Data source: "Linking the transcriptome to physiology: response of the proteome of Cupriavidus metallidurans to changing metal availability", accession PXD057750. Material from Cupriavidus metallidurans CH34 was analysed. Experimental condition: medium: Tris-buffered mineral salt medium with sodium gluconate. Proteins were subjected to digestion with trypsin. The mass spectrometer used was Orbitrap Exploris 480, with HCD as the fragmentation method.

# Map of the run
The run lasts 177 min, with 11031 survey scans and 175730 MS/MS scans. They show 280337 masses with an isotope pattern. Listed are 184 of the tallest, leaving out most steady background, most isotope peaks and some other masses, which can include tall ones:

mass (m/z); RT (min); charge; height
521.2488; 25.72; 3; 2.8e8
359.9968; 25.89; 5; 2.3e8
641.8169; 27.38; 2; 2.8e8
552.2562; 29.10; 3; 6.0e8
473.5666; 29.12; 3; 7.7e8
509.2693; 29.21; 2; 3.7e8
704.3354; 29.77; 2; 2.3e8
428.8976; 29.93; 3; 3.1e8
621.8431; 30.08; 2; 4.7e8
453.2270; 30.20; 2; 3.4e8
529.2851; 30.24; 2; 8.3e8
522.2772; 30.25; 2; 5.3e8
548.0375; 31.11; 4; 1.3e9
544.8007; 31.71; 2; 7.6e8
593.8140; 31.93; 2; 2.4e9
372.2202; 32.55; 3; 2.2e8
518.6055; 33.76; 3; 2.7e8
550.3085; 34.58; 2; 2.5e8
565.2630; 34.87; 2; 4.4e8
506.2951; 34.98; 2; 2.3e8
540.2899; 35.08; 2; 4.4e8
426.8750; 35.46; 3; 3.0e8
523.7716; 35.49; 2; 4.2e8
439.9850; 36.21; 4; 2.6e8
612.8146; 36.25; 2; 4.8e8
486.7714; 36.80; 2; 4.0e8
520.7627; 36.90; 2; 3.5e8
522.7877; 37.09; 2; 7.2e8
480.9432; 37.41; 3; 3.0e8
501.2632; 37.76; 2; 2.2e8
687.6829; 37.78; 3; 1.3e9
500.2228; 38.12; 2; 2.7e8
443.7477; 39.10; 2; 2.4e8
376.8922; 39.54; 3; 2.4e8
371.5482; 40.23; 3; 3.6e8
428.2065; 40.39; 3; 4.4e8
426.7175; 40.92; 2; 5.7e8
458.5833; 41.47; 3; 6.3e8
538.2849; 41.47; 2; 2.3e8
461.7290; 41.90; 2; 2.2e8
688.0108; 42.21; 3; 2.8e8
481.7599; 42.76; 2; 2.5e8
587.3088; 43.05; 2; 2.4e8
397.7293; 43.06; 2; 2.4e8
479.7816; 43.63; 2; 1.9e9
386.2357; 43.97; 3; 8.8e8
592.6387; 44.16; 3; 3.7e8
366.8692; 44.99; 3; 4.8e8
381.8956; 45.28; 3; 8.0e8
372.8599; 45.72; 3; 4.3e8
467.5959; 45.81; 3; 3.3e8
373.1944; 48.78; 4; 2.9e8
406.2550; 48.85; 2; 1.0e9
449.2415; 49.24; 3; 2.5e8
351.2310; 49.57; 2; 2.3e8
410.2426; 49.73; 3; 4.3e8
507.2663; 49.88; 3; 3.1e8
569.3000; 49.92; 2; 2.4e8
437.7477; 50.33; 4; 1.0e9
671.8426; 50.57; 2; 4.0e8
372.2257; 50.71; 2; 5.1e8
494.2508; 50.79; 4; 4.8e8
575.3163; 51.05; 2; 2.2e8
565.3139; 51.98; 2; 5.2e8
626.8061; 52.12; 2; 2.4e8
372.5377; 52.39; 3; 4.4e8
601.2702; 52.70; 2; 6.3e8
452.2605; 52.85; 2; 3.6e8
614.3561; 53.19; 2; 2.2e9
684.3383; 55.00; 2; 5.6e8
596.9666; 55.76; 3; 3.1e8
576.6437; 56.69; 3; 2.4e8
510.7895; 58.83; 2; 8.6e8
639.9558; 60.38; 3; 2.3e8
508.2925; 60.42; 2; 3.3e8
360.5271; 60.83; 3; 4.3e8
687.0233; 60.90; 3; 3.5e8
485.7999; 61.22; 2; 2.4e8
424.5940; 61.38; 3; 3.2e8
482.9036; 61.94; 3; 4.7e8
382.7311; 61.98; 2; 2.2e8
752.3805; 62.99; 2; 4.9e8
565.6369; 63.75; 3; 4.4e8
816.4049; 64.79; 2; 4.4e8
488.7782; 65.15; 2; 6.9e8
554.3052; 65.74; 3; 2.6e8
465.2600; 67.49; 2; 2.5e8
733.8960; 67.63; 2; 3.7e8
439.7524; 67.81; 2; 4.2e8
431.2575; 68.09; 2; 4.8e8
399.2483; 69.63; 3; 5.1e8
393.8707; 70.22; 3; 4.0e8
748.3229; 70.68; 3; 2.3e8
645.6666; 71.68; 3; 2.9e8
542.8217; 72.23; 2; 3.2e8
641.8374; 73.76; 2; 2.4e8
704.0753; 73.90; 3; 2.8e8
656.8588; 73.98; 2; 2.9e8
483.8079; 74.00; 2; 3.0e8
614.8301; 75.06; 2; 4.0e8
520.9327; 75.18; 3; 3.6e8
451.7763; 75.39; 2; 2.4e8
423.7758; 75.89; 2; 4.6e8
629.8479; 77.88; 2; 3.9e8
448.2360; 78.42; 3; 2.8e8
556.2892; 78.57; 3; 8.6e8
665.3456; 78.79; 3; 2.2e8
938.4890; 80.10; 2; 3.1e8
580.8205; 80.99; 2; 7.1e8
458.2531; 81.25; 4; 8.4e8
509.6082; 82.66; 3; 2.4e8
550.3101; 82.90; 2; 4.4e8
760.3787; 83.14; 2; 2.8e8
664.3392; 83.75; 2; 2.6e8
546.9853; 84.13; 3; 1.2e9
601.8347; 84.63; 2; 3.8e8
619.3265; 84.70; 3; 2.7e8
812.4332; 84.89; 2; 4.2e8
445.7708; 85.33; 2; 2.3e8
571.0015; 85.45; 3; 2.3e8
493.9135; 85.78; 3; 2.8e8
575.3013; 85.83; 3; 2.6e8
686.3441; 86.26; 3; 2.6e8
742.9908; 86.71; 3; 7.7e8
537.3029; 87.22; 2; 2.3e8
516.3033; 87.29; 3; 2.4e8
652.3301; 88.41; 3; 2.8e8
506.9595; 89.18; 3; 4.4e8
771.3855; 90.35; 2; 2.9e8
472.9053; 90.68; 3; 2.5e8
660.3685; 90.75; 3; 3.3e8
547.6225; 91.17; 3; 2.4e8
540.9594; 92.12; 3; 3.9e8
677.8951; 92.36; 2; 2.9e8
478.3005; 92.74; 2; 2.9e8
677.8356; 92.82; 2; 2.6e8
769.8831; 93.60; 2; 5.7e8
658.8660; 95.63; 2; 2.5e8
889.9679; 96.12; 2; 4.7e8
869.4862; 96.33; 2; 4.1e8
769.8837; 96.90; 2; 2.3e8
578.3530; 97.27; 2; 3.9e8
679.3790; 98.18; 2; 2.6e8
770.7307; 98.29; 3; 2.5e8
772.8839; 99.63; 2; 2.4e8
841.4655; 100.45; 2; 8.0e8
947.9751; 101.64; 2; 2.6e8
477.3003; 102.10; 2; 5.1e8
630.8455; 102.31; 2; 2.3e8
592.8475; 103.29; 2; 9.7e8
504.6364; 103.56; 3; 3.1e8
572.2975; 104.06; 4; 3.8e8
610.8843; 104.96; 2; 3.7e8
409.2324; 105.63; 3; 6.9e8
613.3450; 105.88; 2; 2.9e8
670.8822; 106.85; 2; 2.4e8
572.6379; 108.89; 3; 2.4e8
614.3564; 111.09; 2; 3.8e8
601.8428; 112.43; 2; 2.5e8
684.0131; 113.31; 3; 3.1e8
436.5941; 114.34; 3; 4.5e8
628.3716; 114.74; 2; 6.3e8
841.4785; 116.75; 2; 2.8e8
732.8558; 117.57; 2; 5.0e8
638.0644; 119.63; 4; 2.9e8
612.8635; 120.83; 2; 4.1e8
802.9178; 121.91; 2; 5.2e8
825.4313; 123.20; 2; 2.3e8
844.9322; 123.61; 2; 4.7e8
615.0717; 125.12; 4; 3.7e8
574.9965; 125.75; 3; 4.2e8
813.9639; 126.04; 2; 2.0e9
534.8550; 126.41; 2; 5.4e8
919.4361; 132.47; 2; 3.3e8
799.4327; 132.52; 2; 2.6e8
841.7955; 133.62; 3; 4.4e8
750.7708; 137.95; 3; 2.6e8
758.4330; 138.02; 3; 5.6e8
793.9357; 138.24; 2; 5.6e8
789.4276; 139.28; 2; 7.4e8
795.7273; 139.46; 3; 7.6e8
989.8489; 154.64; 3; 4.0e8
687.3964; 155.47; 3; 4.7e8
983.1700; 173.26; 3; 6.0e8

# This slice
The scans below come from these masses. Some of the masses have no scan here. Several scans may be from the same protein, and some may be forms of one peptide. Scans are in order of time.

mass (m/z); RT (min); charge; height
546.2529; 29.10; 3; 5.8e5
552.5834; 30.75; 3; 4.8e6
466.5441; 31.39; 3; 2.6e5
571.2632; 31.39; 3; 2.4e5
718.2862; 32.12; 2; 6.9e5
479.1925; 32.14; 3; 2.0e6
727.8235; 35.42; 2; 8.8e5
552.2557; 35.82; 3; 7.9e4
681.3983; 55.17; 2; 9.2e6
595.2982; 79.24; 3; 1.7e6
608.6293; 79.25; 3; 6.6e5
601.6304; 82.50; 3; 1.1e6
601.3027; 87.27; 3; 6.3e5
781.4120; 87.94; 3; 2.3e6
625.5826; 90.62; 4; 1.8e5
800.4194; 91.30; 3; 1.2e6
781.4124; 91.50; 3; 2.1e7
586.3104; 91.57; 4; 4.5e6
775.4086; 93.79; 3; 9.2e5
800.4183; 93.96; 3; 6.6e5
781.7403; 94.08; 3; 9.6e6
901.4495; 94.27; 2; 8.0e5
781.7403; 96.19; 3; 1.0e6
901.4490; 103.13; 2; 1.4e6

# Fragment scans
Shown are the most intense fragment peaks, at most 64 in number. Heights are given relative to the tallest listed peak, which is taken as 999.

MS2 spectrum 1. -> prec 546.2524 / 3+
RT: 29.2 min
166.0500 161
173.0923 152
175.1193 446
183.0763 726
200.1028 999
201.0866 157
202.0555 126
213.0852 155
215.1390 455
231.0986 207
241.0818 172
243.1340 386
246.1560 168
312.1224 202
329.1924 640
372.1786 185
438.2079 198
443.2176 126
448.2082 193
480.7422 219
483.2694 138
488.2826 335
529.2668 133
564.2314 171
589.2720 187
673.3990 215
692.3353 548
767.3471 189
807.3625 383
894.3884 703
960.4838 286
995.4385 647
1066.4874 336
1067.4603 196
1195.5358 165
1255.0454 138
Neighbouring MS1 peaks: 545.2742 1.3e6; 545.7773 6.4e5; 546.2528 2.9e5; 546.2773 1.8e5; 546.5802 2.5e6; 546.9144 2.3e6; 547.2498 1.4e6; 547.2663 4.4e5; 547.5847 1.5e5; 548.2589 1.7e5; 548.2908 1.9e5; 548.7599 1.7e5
Peak identities: 529.2668 y4, 692.3353 y5, 807.3625 y6, 894.3884 y7, 995.4385 y8, 1066.4874 y9, 1195.5358 y10, 200.1028 b2, 183.0763 b2-NH3, 173.0923 internal AT, 201.0866 internal EA, 215.1390 internal IE-CO, 243.1340 internal IE, 372.1786 internal IEE
Best hit: AQIEEATSDYD(-h2o)REK
P(correct): 0.55
Competing matches: AQIEEATSDYDRE(-h2o)K (0.30)
The site of the modification is ambiguous.
Source protein: Chaperonin GroEL (groEL, Q1LQS4)

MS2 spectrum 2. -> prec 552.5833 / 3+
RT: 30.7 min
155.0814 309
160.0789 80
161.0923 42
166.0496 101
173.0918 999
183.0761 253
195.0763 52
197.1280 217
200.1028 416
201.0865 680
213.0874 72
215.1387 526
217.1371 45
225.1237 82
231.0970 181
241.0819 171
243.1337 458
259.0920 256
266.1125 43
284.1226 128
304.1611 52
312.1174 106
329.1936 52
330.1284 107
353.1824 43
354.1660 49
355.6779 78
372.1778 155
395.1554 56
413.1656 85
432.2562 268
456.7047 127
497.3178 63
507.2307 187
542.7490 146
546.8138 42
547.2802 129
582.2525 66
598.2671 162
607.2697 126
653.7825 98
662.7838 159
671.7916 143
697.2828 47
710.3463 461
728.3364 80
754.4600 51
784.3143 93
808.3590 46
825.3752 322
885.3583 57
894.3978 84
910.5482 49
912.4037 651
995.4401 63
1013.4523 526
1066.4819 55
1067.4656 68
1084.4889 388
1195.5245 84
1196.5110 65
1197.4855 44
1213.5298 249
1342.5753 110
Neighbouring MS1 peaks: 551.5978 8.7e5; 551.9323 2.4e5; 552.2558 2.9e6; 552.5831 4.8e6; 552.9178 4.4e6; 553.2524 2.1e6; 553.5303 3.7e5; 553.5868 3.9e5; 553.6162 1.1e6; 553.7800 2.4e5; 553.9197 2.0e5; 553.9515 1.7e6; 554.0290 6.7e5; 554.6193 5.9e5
Peak identities: 432.2562 y3, 547.2802 y4, 710.3463 y5, 355.6779 y5++, 825.3752 y6, 912.4037 y7, 456.7047 y7++, 1013.4523 y8, 507.2307 y8++, 1084.4889 y9, 542.7490 y9++, 1213.5298 y10, 607.2697 y10++, 1342.5753 y11, 671.7916 y11++, 728.3364 y12++, 201.0865 b2, 894.3978 y7-H2O, 995.4401 y8-H2O, 1066.4819 y9-H2O, 1067.4656 y9-NH3, 1195.5245 y10-H2O, 1196.5110 y10-NH3, 598.2671 y10-H2O++, 662.7838 y11-H2O++, 183.0761 b2-H2O, 173.0918 a2, 215.1387 internal Q(deam)I-CO, 231.0970 internal EE-CO, 241.0819 internal EE-H2O, 243.1337 internal Q(deam)I, 259.0920 internal EE, 312.1174 internal EEA-H2O, 330.1284 internal EEA, 354.1660 internal Q(deam)IE-H2O, 372.1778 internal Q(deam)IE
Best hit: AQ(deam)IEEATSDYDREK
P(correct): 0.80
Competing matches: AQIEEATSDYDREK picked at isotope +1 (0.15)
The 1 Da shift has two readings: isotope or deamidation.
Source protein: Chaperonin GroEL (groEL, Q1LQS4)

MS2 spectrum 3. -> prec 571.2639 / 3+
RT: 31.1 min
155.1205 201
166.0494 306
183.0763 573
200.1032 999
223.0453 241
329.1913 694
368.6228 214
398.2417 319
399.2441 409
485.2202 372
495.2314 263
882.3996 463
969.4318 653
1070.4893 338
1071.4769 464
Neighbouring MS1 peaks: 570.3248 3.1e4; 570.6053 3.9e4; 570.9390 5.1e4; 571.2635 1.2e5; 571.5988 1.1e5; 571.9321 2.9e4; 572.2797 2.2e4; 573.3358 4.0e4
Peak identities: 882.3996 y6, 969.4318 y7, 485.2202 y7++, 1070.4893 y8, 200.1032 b2, 183.0763 b2-NH3
Best hit: AQIEEATSDYDREK(cam)
P(correct): 0.15
Competing matches: AQIEEATSDYDRE(cam)K (0.05); AQIEEATSD(cam)YDREK (0.05); AQIEEATSDYD(cam)REK (0.05)
The site of the modification is ambiguous.
Source protein: Chaperonin GroEL (groEL, Q1LQS4), if the peptide is right

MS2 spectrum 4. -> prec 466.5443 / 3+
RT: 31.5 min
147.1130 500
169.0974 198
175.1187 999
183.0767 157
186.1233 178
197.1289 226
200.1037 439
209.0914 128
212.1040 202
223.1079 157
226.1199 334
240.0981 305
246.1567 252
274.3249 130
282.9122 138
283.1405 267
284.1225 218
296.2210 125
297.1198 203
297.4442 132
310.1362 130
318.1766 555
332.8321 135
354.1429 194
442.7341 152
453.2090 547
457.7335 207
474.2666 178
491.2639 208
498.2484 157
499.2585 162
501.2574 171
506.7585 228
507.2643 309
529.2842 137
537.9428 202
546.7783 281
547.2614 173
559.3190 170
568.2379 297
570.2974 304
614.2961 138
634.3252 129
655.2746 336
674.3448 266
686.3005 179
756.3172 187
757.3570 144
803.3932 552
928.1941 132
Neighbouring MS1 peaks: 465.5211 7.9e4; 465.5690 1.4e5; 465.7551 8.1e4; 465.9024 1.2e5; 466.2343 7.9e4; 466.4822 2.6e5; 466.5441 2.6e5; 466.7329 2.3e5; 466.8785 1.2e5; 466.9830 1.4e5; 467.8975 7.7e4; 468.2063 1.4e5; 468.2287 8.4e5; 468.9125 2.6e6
Peak identities: 175.1187 y1, 453.2090 y3, 568.2379 y4, 655.2746 y5, 756.3172 y6, 200.1037 b2, 183.0767 b2-NH3
Best hit: AQIEEATSDYDR
P(correct): 0.99
Competing matches: none in contention
Source protein: Chaperonin GroEL (groEL, Q1LQS4)

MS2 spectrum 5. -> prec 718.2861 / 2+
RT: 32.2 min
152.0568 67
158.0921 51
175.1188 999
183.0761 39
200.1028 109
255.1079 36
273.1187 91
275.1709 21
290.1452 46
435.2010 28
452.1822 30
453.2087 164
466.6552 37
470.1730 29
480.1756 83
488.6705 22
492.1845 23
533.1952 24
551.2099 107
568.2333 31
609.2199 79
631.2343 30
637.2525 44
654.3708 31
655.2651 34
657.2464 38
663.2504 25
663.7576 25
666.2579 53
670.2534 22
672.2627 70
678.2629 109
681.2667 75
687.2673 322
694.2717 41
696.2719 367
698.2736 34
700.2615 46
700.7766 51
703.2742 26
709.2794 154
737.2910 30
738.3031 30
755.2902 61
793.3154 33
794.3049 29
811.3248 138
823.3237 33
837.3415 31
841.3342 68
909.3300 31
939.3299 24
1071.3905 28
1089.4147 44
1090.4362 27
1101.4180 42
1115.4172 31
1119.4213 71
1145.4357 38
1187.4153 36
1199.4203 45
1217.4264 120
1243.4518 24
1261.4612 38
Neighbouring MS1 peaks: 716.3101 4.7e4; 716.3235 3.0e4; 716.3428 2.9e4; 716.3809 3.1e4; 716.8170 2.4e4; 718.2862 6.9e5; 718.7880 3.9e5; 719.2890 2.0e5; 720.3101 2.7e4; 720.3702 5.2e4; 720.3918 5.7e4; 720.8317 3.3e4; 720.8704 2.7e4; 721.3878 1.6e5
Against scan 4, the neutral mass is about 37.95 Da heavier. The peaks in common include that scan's b2, y1, y3, y4 and y5.
Peak identities: 175.1188 y1, 290.1452 y2, 453.2087 y3, 568.2333 y4, 655.2651 y5, 200.1028 b2, 480.1756 b4, 609.2199 b5, 1261.4612 b11, 158.0921 y1-NH3, 273.1187 y2-NH3, 435.2010 y3-H2O, 551.2099 y4-NH3, 637.2525 y5-H2O, 738.3031 y6-H2O, 183.0761 b2-NH3, 1243.4518 b11-H2O, 452.1822 a4, 709.2794 prec-H2O++
Best hit: AQIEEATSDYDR with a calcium ion in place of two protons (+37.947 Da) (unlocalised)
P(correct): 0.90
Competing matches: none in contention
Source protein: Chaperonin GroEL (groEL, Q1LQS4)

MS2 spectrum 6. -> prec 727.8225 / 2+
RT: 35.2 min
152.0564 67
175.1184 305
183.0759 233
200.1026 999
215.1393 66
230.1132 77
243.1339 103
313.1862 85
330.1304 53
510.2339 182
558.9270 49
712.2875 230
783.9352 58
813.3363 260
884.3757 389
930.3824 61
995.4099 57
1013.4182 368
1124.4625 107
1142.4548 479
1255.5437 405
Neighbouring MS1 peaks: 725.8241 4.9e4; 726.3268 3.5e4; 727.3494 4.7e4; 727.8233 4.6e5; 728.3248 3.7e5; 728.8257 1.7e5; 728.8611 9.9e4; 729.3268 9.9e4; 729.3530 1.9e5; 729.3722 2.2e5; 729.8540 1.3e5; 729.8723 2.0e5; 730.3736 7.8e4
Relative to scan 4, this peptide measures about 57.02 Da heavier. Shared peaks include scan 4's b2 and y1. Moved by the same mass: scan 4's y3 to 510.2339, y5 to 712.2875, y6 to 813.3363.
Peak identities: 175.1184 y1, 510.2339 y3, 712.2875 y5, 813.3363 y6, 884.3757 y7, 1013.4182 y8, 1142.4548 y9, 1255.5437 y10, 200.1026 b2, 313.1862 b3, 995.4099 y8-H2O, 183.0759 b2-NH3, 215.1393 internal IE-CO, 243.1339 internal IE, 330.1304 internal EEA
Best hit: AQIEEATSDYD(cam)R
P(correct): 0.70
Competing matches: none in contention
Source protein: Chaperonin GroEL (groEL, Q1LQS4), if the peptide is right

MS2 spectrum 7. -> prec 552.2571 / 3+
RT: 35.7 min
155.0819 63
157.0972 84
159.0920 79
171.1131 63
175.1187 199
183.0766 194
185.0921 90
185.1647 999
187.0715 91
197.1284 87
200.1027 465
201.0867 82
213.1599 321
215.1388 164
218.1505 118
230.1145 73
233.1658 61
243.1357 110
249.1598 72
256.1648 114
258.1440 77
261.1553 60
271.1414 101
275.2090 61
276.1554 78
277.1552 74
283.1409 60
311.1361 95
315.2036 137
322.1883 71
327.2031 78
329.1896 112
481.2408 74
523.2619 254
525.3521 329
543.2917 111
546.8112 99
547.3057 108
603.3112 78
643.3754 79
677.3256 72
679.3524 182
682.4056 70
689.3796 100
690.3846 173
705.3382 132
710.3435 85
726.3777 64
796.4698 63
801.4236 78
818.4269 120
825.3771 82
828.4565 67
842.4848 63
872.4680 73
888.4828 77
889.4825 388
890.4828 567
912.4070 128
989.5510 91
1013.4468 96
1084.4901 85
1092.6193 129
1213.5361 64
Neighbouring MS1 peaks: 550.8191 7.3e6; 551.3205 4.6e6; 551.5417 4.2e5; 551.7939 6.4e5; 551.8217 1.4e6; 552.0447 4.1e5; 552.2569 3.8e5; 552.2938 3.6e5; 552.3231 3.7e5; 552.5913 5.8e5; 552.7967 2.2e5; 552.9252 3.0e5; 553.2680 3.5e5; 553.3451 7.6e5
Relative to scan 4, this peptide measures about 257.14 Da heavier. Recurring here: that scan's b2. Shifted by that mass: scan 4's y3 to 710.3435 (y5 here), y4 to 825.3771 (y6 here), y5 to 912.4070 (y7 here), y6 to 1013.4468 (y8 here).
Peak identities: 276.1554 y2, 710.3435 y5, 825.3771 y6, 912.4070 y7, 1013.4468 y8, 1084.4901 y9, 1213.5361 y10, 200.1027 b2, 258.1440 y2-H2O, 183.0766 b2-NH3
Best hit: AQIEEATSDYDREK
P(correct): 0.99
Competing matches: none in contention
Source protein: Chaperonin GroEL (groEL, Q1LQS4)

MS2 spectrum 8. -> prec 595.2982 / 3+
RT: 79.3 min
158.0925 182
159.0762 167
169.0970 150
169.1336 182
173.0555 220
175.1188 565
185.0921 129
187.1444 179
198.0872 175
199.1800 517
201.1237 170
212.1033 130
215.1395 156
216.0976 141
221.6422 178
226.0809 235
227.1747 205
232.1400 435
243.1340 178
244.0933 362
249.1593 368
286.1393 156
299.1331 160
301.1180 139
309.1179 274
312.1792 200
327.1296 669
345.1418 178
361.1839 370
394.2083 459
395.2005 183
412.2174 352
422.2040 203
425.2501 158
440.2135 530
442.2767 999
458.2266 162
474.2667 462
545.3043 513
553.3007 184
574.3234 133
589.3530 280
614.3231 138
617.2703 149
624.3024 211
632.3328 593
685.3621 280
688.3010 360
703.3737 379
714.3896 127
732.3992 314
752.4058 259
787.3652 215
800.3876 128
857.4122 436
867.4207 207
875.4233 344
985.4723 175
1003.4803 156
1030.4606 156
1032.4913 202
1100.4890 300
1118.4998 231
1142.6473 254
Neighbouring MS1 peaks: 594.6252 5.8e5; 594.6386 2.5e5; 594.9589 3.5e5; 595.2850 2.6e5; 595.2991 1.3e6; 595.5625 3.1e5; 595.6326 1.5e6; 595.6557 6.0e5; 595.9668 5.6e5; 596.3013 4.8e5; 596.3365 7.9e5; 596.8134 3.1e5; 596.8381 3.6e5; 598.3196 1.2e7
Peak identities: no ion series assigned
Best hit: no peptide assigned

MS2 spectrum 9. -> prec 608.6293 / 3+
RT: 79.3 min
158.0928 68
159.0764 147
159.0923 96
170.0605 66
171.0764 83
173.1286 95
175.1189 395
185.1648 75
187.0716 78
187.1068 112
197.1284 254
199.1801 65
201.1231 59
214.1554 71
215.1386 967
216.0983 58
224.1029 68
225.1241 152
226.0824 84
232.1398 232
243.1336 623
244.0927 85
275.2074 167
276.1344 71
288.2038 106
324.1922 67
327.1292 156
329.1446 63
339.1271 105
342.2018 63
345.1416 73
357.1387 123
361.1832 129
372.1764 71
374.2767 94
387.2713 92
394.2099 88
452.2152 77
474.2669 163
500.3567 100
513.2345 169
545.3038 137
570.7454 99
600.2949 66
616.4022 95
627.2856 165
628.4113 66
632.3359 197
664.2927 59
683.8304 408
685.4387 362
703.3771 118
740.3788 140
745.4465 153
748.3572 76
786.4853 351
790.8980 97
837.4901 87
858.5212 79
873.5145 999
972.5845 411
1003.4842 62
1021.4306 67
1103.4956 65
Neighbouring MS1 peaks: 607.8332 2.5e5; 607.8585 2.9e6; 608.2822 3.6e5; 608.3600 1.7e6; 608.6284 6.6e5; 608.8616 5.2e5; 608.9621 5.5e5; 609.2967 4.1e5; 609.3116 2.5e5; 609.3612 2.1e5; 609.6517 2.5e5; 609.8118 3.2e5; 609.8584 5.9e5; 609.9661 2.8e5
Peak identities: 175.1189 y1, 232.1398 y2, 361.1832 y3, 474.2669 y4, 545.3038 y5, 632.3359 y6, 703.3771 y7, 1003.4842 y11, 570.7454 y12++, 627.2856 y13++, 683.8304 y14++, 740.3788 y15++, 790.8980 y16++, 244.0927 b2, 345.1416 b3, 158.0928 y1-NH3, 226.0824 b2-H2O, 327.1292 b3-H2O, 1103.4956 b11-H2O, 216.0983 a2
Best hit: ENTIIIDGAGDASAIEGR with a sodium ion in place of a proton (+21.982 Da); the site is not settled
P(correct): 0.90
Competing matches: none in contention
Source protein: Chaperonin GroEL (groEL, Q1LQS4)

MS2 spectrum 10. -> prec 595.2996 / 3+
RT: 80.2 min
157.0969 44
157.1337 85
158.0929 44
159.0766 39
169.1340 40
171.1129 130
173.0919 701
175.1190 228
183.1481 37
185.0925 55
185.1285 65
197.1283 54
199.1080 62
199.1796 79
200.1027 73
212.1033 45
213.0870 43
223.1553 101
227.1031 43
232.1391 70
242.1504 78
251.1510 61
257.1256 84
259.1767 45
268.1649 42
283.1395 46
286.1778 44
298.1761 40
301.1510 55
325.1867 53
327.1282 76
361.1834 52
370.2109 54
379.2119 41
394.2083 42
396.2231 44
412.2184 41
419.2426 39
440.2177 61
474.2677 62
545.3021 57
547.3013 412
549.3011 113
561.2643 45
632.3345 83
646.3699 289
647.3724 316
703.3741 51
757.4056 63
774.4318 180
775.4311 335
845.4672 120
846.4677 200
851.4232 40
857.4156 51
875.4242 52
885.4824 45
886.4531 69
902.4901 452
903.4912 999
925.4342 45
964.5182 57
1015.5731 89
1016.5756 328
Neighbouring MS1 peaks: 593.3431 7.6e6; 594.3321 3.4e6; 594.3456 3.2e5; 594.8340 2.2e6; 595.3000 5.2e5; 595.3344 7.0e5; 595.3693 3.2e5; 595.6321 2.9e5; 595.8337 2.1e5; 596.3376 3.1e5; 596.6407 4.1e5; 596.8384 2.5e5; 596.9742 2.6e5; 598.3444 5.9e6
Peak identities: no ion series assigned
Best hit: no reliable match

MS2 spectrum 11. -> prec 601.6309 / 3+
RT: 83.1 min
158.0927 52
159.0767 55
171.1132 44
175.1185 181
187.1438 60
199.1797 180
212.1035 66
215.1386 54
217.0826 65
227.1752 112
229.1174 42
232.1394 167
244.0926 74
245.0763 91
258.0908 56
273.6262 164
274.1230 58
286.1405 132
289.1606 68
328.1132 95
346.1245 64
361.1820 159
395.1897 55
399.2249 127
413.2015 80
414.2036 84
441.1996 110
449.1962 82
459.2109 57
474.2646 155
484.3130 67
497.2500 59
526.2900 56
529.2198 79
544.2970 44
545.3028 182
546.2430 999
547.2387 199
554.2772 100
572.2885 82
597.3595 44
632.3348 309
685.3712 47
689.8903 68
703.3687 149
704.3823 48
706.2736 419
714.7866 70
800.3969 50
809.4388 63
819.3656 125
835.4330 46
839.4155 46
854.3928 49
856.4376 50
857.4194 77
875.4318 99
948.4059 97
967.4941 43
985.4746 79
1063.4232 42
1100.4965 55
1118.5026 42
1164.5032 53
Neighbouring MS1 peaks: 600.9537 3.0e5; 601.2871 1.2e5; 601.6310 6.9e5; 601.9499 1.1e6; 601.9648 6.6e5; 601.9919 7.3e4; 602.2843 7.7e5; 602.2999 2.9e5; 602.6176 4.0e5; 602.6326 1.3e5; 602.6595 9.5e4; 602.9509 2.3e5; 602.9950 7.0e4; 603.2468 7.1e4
Compared with scan 9, this peptide measures about 21.00 Da lighter. Shared peaks include scan 9's y1, y2, y3, y4, y5, y6 and y7.
Peak identities: 175.1185 y1, 232.1394 y2, 361.1820 y3, 474.2646 y4, 545.3028 y5, 632.3348 y6, 703.3687 y7, 1118.5026 y12, 245.0763 b2, 346.1245 b3, 459.2109 b4, 572.2885 b5, 685.3712 b6, 800.3969 b7, 857.4194 b8, 985.4746 b10, 1100.4965 b11, 158.0927 y1-NH3, 328.1132 b3-H2O, 441.1996 b4-H2O, 554.2772 b5-H2O, 839.4155 b8-H2O, 217.0826 a2, 544.2970 a5, 244.0926 internal DGA, 286.1405 internal IDG, 399.2249 internal IIDG
Best hit: EN(deam)TIIIDGAGDASAIEGR
P(correct): 0.95
Competing matches: none in contention
Source protein: Chaperonin GroEL (groEL, Q1LQS4)

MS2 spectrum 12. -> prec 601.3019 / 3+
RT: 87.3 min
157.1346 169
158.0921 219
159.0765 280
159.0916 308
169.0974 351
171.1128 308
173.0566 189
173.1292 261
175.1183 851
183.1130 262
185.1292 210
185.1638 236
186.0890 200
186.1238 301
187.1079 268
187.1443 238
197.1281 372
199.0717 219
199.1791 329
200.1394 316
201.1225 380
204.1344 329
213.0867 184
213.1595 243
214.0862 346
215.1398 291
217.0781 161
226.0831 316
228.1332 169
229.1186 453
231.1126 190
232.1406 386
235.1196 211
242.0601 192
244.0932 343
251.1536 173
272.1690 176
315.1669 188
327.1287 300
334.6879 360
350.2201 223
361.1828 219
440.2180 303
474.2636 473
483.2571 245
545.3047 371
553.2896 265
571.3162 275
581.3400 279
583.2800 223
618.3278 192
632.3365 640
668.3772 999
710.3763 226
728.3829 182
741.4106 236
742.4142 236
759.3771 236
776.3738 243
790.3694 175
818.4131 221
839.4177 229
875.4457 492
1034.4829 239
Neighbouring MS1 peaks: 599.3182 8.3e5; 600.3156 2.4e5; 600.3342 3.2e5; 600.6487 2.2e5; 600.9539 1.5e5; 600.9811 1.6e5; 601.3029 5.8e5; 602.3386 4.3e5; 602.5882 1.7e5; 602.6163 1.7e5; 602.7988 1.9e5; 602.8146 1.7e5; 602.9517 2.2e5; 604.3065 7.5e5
Compared with scan 11, this peptide measures about 0.99 Da lighter. The peaks in common include scan 11's y1, y2, y3, y4, y5 and y6. Shifted by that mass: that scan's b2 to 244.0932.
Peak identities: 175.1183 y1, 232.1406 y2, 361.1828 y3, 474.2636 y4, 545.3047 y5, 632.3365 y6, 244.0932 b2, 158.0921 y1-NH3, 226.0831 b2-H2O, 327.1287 b3-H2O, 440.2180 b4-H2O, 839.4177 b8-NH3, 186.0890 internal GAG
Best hit: ENTIIIDGAGDASAIEGR
P(correct): 0.99
Competing matches: none in contention
Source protein: Chaperonin GroEL (groEL, Q1LQS4)

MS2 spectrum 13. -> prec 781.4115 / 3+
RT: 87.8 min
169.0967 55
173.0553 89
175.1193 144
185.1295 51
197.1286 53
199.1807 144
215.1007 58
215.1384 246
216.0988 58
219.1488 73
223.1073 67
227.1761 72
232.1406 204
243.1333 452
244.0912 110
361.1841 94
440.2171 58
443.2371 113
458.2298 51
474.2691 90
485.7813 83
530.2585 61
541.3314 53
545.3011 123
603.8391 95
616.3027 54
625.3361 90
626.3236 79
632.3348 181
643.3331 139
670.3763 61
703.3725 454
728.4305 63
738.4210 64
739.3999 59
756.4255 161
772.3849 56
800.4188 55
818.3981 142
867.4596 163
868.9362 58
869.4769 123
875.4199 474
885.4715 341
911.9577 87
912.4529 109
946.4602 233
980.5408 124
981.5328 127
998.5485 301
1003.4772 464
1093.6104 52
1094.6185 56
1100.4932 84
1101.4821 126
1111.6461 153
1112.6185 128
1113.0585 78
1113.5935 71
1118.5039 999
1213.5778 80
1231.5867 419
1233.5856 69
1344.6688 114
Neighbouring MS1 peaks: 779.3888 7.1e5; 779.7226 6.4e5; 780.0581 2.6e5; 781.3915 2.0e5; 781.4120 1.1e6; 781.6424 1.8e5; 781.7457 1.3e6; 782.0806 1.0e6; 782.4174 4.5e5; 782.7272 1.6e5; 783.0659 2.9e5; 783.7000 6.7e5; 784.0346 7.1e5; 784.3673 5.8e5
Against scan 12, the neutral mass is about 540.33 Da heavier. Shared peaks include scan 12's y1, y2, y3, y4, y5 and y6.
Peak identities: 175.1193 y1, 232.1406 y2, 361.1841 y3, 474.2691 y4, 545.3011 y5, 632.3348 y6, 703.3725 y7, 818.3981 y8, 875.4199 y9, 946.4602 y10, 1003.4772 y11, 1118.5039 y12, 1231.5867 y13, 616.3027 y13++, 1344.6688 y14, 243.1333 b2, 541.3314 b5, 670.3763 b6, 885.4715 b8, 443.2371 b8++, 998.5485 b9, 1111.6461 b10, 1100.4932 y12-H2O, 1101.4821 y12-NH3, 1213.5778 y13-H2O, 867.4596 b8-H2O, 980.5408 b9-H2O, 981.5328 b9-NH3, 1093.6104 b10-H2O, 1094.6185 b10-NH3, 215.1384 a2, 173.0553 internal DG, 185.1295 internal AI, 199.1807 internal II-CO, 216.0988 internal NT, 227.1761 internal II, 244.0912 internal EN
Best hit: IEIGKENTIIIDGAGDASAIEGR
P(correct): 0.99
Competing matches: none in contention
Source protein: Chaperonin GroEL (groEL, Q1LQS4)

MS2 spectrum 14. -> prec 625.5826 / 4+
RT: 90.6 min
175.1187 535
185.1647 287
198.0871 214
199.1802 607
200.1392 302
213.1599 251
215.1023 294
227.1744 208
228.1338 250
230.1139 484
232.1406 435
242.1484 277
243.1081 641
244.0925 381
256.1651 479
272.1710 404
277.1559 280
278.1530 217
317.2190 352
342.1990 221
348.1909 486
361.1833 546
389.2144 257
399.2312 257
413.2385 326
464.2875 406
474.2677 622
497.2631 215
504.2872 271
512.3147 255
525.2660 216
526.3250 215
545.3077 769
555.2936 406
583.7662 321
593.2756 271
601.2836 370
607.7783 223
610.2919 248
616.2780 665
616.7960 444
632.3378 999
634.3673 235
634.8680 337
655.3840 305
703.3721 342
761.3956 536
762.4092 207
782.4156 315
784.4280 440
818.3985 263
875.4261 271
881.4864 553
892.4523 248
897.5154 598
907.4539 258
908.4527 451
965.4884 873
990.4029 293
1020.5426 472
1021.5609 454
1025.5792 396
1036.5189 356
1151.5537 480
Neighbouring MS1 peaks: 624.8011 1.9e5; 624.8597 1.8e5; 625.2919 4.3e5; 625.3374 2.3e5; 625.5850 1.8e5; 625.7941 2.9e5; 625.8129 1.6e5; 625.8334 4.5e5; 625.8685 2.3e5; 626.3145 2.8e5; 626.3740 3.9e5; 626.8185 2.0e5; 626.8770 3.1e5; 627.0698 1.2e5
Against scan 11, this peptide measures about 696.43 Da heavier. Recurring here: scan 11's y1, y2, y3, y4, y5, y6 and y7.
Peak identities: 175.1187 y1, 232.1406 y2, 361.1833 y3, 474.2677 y4, 545.3077 y5, 632.3378 y6, 703.3721 y7, 818.3985 y8, 875.4261 y9, 399.2312 b3, 512.3147 b4, 348.1909 b9+++, 634.8680 b11++, 607.7783 y13-NH3++, 230.1139 internal ASA, 244.0925 internal DGA, 413.2385 internal IEIG
Best hit: RIEIGKEN(deam)TIIIDGAGDASAIEGR
P(correct): 0.80
Competing matches: none in contention
Source protein: Chaperonin GroEL (groEL, Q1LQS4), if the peptide is right

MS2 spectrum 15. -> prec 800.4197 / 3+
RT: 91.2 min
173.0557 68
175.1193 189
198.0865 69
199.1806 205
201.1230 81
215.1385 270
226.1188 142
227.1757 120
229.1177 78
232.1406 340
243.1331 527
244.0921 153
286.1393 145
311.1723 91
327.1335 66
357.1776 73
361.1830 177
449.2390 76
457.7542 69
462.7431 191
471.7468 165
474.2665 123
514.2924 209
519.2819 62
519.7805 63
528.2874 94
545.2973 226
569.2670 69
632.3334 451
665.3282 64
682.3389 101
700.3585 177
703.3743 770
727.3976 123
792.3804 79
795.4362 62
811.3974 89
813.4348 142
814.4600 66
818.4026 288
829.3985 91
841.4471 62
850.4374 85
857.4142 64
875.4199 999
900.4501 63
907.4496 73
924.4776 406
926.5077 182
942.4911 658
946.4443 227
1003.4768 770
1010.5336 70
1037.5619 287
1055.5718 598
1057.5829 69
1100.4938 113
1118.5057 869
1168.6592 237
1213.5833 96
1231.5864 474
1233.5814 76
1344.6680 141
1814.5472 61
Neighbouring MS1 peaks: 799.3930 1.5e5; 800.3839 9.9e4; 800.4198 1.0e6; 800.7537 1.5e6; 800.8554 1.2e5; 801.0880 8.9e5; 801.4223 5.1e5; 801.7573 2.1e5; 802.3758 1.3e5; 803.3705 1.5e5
Relative to scan 13, the neutral mass is about 57.02 Da heavier. The peaks in common include that scan's y7, y8, y9, y10, y11, y12, y13 and y14. Shifted by that mass, divided by the ion's charge: scan 13's b6 to 727.3976, b8 to 942.4911, b8++ to 471.7468, b9 to 1055.5718, b10 to 1168.6592.
Peak identities: 175.1193 y1, 232.1406 y2, 361.1830 y3, 474.2665 y4, 545.2973 y5, 632.3334 y6, 703.3743 y7, 818.4026 y8, 875.4199 y9, 946.4443 y10, 1003.4768 y11, 1118.5057 y12, 1231.5864 y13, 1344.6680 y14, 243.1331 b2, 727.3976 b6, 841.4471 b7, 942.4911 b8, 471.7468 b8++, 1055.5718 b9, 528.2874 b9++, 1168.6592 b10, 857.4142 y9-H2O, 1100.4938 y12-H2O, 1213.5833 y13-H2O, 924.4776 b8-H2O, 462.7431 b8-H2O++, 1037.5619 b9-H2O, 519.2819 b9-H2O++, 519.7805 b9-NH3++, 215.1385 a2, 173.0557 internal DG, 199.1806 internal II-CO, 201.1230 internal ID-CO, 227.1757 internal II, 229.1177 internal ID, 244.0921 internal EN, 286.1393 internal IDG, 357.1776 internal IDGA
Best hit: IEIGK(cam)ENTIIIDGAGDASAIEGR
P(correct): 0.70
Competing matches: none in contention
Source protein: Chaperonin GroEL (groEL, Q1LQS4), if the peptide is right

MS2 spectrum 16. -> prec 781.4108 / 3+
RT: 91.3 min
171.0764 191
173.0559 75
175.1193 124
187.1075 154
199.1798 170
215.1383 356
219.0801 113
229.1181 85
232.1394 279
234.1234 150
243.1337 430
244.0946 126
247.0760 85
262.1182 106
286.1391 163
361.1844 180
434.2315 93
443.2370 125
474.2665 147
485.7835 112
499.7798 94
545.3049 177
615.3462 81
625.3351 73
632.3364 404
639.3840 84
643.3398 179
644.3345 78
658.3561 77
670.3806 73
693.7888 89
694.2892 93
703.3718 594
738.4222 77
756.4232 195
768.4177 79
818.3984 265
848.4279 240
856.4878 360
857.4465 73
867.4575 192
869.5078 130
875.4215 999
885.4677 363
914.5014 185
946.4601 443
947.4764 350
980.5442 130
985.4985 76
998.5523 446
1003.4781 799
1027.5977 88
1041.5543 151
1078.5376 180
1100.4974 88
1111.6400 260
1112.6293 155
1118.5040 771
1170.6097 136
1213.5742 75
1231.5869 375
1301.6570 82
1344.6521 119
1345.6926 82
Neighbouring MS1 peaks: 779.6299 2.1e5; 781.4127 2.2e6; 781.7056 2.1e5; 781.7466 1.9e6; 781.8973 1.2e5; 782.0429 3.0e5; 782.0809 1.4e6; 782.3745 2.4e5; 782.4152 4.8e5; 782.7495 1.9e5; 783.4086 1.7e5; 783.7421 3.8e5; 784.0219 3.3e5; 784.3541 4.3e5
Same precursor as scan 13, but 3 min later. The peaks in common include that scan's y6, y7, y8, y9, y10, y11, y12 and y13.
Peak identities: 175.1193 y1, 232.1394 y2, 361.1844 y3, 474.2665 y4, 545.3049 y5, 632.3364 y6, 703.3718 y7, 818.3984 y8, 875.4215 y9, 946.4601 y10, 1003.4781 y11, 1118.5040 y12, 1231.5869 y13, 243.1337 b2, 670.3806 b6, 885.4677 b8, 443.2370 b8++, 998.5523 b9, 499.7798 b9++, 1111.6400 b10, 1100.4974 y12-H2O, 1213.5742 y13-H2O, 985.4985 y20-NH3++, 1041.5543 y21-H2O++, 867.4575 b8-H2O, 434.2315 b8-H2O++, 980.5442 b9-H2O, 215.1383 a2, 173.0559 internal DG, 229.1181 internal ID, 244.0946 internal EN, 286.1391 internal IDG
Best hit: IEIGKENTIIIDGAGDASAIEGR
P(correct): 0.99
Competing matches: none in contention
Source protein: Chaperonin GroEL (groEL, Q1LQS4)

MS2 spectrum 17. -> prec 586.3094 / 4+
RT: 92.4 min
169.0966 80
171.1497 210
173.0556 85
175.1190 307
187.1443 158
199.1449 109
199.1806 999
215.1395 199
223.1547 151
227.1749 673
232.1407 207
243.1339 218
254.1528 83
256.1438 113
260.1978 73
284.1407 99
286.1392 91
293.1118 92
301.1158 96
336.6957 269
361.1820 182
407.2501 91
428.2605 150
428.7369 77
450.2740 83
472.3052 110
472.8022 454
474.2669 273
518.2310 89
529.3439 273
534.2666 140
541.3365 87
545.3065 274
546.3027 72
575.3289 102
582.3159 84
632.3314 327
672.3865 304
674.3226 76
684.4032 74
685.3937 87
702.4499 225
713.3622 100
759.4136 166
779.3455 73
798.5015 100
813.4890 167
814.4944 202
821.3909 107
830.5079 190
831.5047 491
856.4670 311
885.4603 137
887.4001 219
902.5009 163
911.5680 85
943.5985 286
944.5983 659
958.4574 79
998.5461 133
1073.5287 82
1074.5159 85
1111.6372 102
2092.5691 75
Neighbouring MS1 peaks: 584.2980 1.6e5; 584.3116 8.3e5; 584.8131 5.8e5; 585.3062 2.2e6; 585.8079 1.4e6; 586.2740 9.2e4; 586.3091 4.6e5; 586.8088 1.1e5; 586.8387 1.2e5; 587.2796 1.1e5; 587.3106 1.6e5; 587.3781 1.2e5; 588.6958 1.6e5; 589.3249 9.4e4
Same neutral mass as scan 16, at another charge. Recurring here: scan 16's b9, b10, y1, y2, y3, y4, y5 and y6.
Peak identities: 175.1190 y1, 232.1407 y2, 361.1820 y3, 474.2669 y4, 545.3065 y5, 632.3314 y6, 243.1339 b2, 541.3365 b5, 885.4603 b8, 998.5461 b9, 1111.6372 b10, 215.1395 a2, 286.1392 internal IDG, 301.1158 internal DGAG
Best hit: IEIGKENTIIIDGAGDASAIEGR
P(correct): 0.99
Competing matches: none in contention
Source protein: Chaperonin GroEL (groEL, Q1LQS4)
Another precursor seems to contribute: TLTHPPLAAPSPWLTR (3+), giving 575.3289 y4, 672.3865 y5, 759.4136 y6, 856.4670 y7

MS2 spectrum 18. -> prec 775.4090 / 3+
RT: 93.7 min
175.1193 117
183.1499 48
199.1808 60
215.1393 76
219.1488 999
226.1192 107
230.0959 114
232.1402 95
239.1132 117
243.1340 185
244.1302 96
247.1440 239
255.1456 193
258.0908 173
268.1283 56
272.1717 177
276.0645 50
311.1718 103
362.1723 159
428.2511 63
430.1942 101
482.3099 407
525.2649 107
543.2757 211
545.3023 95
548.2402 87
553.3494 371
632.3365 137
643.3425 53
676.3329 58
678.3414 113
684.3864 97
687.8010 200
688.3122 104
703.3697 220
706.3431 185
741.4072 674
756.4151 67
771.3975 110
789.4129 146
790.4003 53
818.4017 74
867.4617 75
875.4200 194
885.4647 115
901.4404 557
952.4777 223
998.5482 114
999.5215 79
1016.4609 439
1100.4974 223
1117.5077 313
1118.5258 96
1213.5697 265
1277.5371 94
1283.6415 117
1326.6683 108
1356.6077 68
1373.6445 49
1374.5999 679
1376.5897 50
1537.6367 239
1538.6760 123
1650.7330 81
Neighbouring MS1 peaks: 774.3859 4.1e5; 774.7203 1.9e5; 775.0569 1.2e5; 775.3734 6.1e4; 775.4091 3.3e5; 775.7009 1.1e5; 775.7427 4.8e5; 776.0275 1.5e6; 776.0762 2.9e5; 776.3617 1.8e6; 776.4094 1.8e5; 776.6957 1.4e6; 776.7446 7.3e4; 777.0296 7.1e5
Against scan 17, this peptide measures about 18.00 Da lighter. Shared peaks include scan 17's b2, b8, b9, y1, y2, y5 and y6.
Peak identities: 175.1193 y1, 232.1402 y2, 545.3023 y5, 632.3365 y6, 703.3697 y7, 818.4017 y8, 875.4200 y9, 1100.4974 y12, 1213.5697 y13, 1326.6683 y14, 243.1340 b2, 885.4647 b8, 998.5482 b9, 867.4617 b8-H2O, 215.1393 a2
Best hit: IEIGKENTIIID(-h2o)GAGDASAIEGR
P(correct): 0.85
Competing matches: none in contention
Source protein: Chaperonin GroEL (groEL, Q1LQS4)

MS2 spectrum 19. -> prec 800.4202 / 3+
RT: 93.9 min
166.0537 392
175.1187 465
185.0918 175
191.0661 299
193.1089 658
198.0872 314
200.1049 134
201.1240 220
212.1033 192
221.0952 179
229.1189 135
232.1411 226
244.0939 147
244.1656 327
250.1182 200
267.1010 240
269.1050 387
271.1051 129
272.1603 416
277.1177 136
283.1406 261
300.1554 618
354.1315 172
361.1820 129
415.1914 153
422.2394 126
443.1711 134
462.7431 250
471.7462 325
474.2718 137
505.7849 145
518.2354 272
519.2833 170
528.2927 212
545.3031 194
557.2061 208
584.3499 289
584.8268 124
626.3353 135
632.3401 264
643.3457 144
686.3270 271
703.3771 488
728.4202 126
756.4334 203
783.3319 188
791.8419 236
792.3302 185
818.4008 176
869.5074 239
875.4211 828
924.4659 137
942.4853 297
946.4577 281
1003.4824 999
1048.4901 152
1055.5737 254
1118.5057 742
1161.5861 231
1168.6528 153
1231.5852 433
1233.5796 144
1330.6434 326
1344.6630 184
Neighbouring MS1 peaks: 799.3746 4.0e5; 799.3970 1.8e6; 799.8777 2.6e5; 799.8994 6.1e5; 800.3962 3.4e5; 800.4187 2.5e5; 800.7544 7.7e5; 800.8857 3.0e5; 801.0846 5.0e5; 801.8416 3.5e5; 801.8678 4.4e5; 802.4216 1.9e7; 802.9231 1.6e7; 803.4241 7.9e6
Relative to scan 13, the neutral mass is about 57.03 Da heavier. Shared peaks include scan 13's y7, y8, y9, y10, y11, y12, y13 and y14. Moved by the same mass, divided by the ion's charge: that scan's b2 to 300.1554, b8 to 942.4853, b8++ to 471.7462, b9 to 1055.5737, b10 to 1168.6528.
Peak identities: 175.1187 y1, 232.1411 y2, 361.1820 y3, 474.2718 y4, 545.3031 y5, 632.3401 y6, 703.3771 y7, 818.4008 y8, 875.4211 y9, 946.4577 y10, 1003.4824 y11, 1118.5057 y12, 1231.5852 y13, 1344.6630 y14, 300.1554 b2, 942.4853 b8, 471.7462 b8++, 1055.5737 b9, 528.2927 b9++, 1168.6528 b10, 584.8268 b10++, 924.4659 b8-H2O, 462.7431 b8-H2O++, 519.2833 b9-H2O++, 272.1603 a2, 201.1240 internal ID-CO, 229.1189 internal ID, 244.0939 internal EN
Best hit: (cam)-IEIGKENTIIIDGAGDASAIEGR
P(correct): 0.60
Competing matches: IE(cam)IGKENTIIIDGAGDASAIEGR (0.10)
The site of the modification is ambiguous.
Source protein: Chaperonin GroEL (groEL, Q1LQS4), if the peptide is right

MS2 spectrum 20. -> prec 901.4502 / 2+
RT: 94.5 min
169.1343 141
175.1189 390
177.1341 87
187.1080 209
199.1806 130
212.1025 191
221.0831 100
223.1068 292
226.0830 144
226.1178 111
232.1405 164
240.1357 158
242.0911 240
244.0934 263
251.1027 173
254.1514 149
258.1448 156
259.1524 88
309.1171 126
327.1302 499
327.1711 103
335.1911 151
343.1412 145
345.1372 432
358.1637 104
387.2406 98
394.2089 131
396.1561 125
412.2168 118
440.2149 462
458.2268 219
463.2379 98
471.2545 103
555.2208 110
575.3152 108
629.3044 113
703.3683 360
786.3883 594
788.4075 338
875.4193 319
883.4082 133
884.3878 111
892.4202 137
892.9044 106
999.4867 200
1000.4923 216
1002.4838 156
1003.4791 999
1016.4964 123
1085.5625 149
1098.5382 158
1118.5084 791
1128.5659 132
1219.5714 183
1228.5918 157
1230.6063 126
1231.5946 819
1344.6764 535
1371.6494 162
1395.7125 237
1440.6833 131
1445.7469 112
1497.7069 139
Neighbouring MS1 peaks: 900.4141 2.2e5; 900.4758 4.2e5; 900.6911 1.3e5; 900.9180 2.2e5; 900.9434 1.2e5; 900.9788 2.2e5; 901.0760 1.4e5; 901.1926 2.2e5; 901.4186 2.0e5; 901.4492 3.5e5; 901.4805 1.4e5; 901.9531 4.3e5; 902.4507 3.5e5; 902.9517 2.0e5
Same neutral mass as scan 12, at another charge, but 7 min later. Shared peaks include that scan's b2, y1 and y2.
Peak identities: 175.1189 y1, 232.1405 y2, 703.3683 y7, 875.4193 y9, 1003.4791 y11, 1118.5084 y12, 1231.5946 y13, 1344.6764 y14, 244.0934 b2, 345.1372 b3, 458.2268 b4, 226.0830 b2-H2O, 327.1302 b3-H2O, 440.2149 b4-H2O
Best hit: ENTIIIDGAGDASAIEGR
P(correct): 0.99
Competing matches: none in contention
Source protein: Chaperonin GroEL (groEL, Q1LQS4)

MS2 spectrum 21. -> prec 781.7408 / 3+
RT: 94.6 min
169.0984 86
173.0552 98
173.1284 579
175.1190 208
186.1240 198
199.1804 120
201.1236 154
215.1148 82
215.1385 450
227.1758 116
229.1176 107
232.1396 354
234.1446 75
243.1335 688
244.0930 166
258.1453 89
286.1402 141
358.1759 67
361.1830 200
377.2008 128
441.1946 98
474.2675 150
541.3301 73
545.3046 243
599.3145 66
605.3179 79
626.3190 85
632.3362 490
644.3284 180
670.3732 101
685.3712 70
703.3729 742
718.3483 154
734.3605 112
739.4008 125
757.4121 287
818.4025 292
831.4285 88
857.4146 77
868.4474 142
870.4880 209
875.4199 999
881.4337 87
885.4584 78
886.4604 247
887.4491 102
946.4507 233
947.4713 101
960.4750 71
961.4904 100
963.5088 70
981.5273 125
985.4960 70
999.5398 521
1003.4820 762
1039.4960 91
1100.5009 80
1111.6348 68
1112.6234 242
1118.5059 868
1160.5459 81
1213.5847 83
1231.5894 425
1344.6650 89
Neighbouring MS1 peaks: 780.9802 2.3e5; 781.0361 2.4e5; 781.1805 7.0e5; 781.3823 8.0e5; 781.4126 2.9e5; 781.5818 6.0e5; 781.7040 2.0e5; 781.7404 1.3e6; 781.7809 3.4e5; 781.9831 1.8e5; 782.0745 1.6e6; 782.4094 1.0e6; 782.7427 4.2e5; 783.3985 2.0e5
Relative to scan 13, the neutral mass is about 0.99 Da heavier. Recurring here: scan 13's y7, y8, y9, y10, y11, y12, y13 and y14. Moved by the same mass: that scan's b8 to 886.4604, b9 to 999.5398, b10 to 1112.6234.
Peak identities: 175.1190 y1, 232.1396 y2, 361.1830 y3, 474.2675 y4, 545.3046 y5, 632.3362 y6, 703.3729 y7, 818.4025 y8, 875.4199 y9, 946.4507 y10, 1003.4820 y11, 1118.5059 y12, 1231.5894 y13, 1344.6650 y14, 243.1335 b2, 541.3301 b5, 670.3732 b6, 886.4604 b8, 999.5398 b9, 1112.6234 b10, 215.1148 y2-NH3, 685.3712 y7-H2O, 857.4146 y9-H2O, 1100.5009 y12-H2O, 1213.5847 y13-H2O, 985.4960 y20-H2O++, 868.4474 b8-H2O, 981.5273 b9-H2O, 215.1385 a2, 173.0552 internal DG, 186.1240 internal GK, 199.1804 internal II-CO, 201.1236 internal ID-CO, 227.1758 internal II, 229.1176 internal ID, 244.0930 internal DGA, 258.1453 internal KE, 286.1402 internal IDG
Best hit: IEIGKEN(deam)TIIIDGAGDASAIEGR
P(correct): 0.95
Competing matches: none in contention
Source protein: Chaperonin GroEL (groEL, Q1LQS4)

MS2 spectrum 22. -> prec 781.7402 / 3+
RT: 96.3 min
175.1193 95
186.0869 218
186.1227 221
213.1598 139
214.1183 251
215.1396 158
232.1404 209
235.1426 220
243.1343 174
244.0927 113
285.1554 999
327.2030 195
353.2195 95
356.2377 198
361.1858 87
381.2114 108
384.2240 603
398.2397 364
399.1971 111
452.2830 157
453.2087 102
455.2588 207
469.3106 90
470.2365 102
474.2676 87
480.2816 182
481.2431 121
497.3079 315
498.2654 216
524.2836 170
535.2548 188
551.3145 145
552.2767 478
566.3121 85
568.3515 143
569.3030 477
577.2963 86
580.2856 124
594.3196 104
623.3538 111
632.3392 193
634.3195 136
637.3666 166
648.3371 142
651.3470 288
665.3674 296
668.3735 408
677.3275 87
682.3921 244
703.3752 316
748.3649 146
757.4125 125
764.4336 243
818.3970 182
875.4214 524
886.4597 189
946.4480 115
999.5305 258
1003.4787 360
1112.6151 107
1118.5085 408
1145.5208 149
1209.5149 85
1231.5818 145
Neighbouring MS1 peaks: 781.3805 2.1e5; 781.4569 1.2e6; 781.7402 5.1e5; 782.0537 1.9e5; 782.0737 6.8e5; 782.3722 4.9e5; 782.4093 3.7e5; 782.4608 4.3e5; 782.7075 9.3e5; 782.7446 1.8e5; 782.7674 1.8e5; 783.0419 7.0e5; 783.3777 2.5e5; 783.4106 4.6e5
Same precursor as scan 21, but 2 min later. Shared peaks include that scan's y6, y7, y8, y9, y10, y11, y12 and y13.
Peak identities: 175.1193 y1, 232.1404 y2, 361.1858 y3, 474.2676 y4, 632.3392 y6, 703.3752 y7, 818.3970 y8, 875.4214 y9, 946.4480 y10, 1003.4787 y11, 1118.5085 y12, 1231.5818 y13, 243.1343 b2, 886.4597 b8, 999.5305 b9, 1112.6151 b10, 215.1396 a2, 186.0869 internal GAG, 244.0927 internal DGA
Best hit: IEIGKEN(deam)TIIIDGAGDASAIEGR
P(correct): 0.90
Competing matches: none in contention
Source protein: Chaperonin GroEL (groEL, Q1LQS4)

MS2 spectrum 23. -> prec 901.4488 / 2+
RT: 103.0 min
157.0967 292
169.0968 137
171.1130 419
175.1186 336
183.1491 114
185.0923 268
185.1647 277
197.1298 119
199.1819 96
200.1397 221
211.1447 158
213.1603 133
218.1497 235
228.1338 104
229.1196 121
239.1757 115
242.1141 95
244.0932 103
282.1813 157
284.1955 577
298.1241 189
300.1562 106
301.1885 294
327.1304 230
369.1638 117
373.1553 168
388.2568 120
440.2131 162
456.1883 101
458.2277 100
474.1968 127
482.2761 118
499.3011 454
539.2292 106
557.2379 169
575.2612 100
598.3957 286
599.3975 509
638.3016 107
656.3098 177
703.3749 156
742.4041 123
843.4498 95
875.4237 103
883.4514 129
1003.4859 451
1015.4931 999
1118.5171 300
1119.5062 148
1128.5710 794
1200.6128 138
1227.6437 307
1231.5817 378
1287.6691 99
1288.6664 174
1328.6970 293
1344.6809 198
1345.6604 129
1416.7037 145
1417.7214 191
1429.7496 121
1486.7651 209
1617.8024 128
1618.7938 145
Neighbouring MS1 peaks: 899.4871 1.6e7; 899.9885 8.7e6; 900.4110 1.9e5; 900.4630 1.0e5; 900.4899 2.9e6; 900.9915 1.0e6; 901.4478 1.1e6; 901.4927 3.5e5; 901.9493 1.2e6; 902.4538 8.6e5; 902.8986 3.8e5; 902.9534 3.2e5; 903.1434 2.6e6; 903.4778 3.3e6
Same precursor as scan 20, but 8 min later. Shared peaks include scan 20's b4, y1, y7, y9, y11, y12, y13 and y14.
Peak identities: 175.1186 y1, 703.3749 y7, 875.4237 y9, 1003.4859 y11, 1118.5171 y12, 1231.5817 y13, 1344.6809 y14, 244.0932 b2, 458.2277 b4, 327.1304 b3-H2O, 440.2131 b4-H2O
Best hit: ENTIIIDGAGDASAIEGR
P(correct): 0.90
Competing matches: none in contention
Source protein: Chaperonin GroEL (groEL, Q1LQS4)

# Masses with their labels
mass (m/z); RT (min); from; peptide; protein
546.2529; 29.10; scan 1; AQIEEATSDYD(-h2o)REK (site uncertain); groEL
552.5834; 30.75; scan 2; AQ(deam)IEEATSDYDREK (uncertain); groEL
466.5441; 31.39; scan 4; AQIEEATSDYDR; groEL
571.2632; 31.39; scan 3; AQIEEATSDYDREK(cam) (only a guess); groEL, if the peptide is right
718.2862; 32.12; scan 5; AQIEEATSDYDR + a calcium ion in place of two protons (+37.947 Da) (site open); groEL
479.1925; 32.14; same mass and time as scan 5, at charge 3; AQIEEATSDYDR with a calcium ion in place of two protons (+37.947 Da); the site is not settled; groEL
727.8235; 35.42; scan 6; AQIEEATSDYD(cam)R (uncertain); groEL, if the peptide is right
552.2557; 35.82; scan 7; AQIEEATSDYDREK; groEL
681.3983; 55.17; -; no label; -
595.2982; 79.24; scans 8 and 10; no label; -
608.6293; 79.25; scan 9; ENTIIIDGAGDASAIEGR, carrying a sodium ion in place of a proton (+21.982 Da) at an undetermined site; groEL
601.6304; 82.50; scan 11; EN(deam)TIIIDGAGDASAIEGR; groEL
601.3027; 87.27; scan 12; ENTIIIDGAGDASAIEGR; groEL
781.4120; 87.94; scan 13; IEIGKENTIIIDGAGDASAIEGR; groEL
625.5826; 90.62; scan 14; RIEIGKEN(deam)TIIIDGAGDASAIEGR (uncertain); groEL, if the peptide is right
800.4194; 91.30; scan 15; IEIGK(cam)ENTIIIDGAGDASAIEGR (uncertain); groEL, if the peptide is right
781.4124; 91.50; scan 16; IEIGKENTIIIDGAGDASAIEGR; groEL
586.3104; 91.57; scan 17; IEIGKENTIIIDGAGDASAIEGR; groEL
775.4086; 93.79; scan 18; IEIGKENTIIID(-h2o)GAGDASAIEGR; groEL
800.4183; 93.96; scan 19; (cam)-IEIGKENTIIIDGAGDASAIEGR (uncertain); groEL, if the peptide is right
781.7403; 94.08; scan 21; IEIGKEN(deam)TIIIDGAGDASAIEGR; groEL
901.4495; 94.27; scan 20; ENTIIIDGAGDASAIEGR; groEL
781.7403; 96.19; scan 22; IEIGKEN(deam)TIIIDGAGDASAIEGR; groEL
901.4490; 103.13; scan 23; ENTIIIDGAGDASAIEGR; groEL

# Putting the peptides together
- Scans 1, 2, 4, 5, 7, 9, 11, 12, 13, 16, 17, 18, 20, 21, 22 and 23: 4 peptides of Chaperonin GroEL (groEL, Q1LQS4). These scans cover residues 323-345 and 351-364 of its 547 residues. Scans 3, 6, 14, 15 and 19 may belong here too.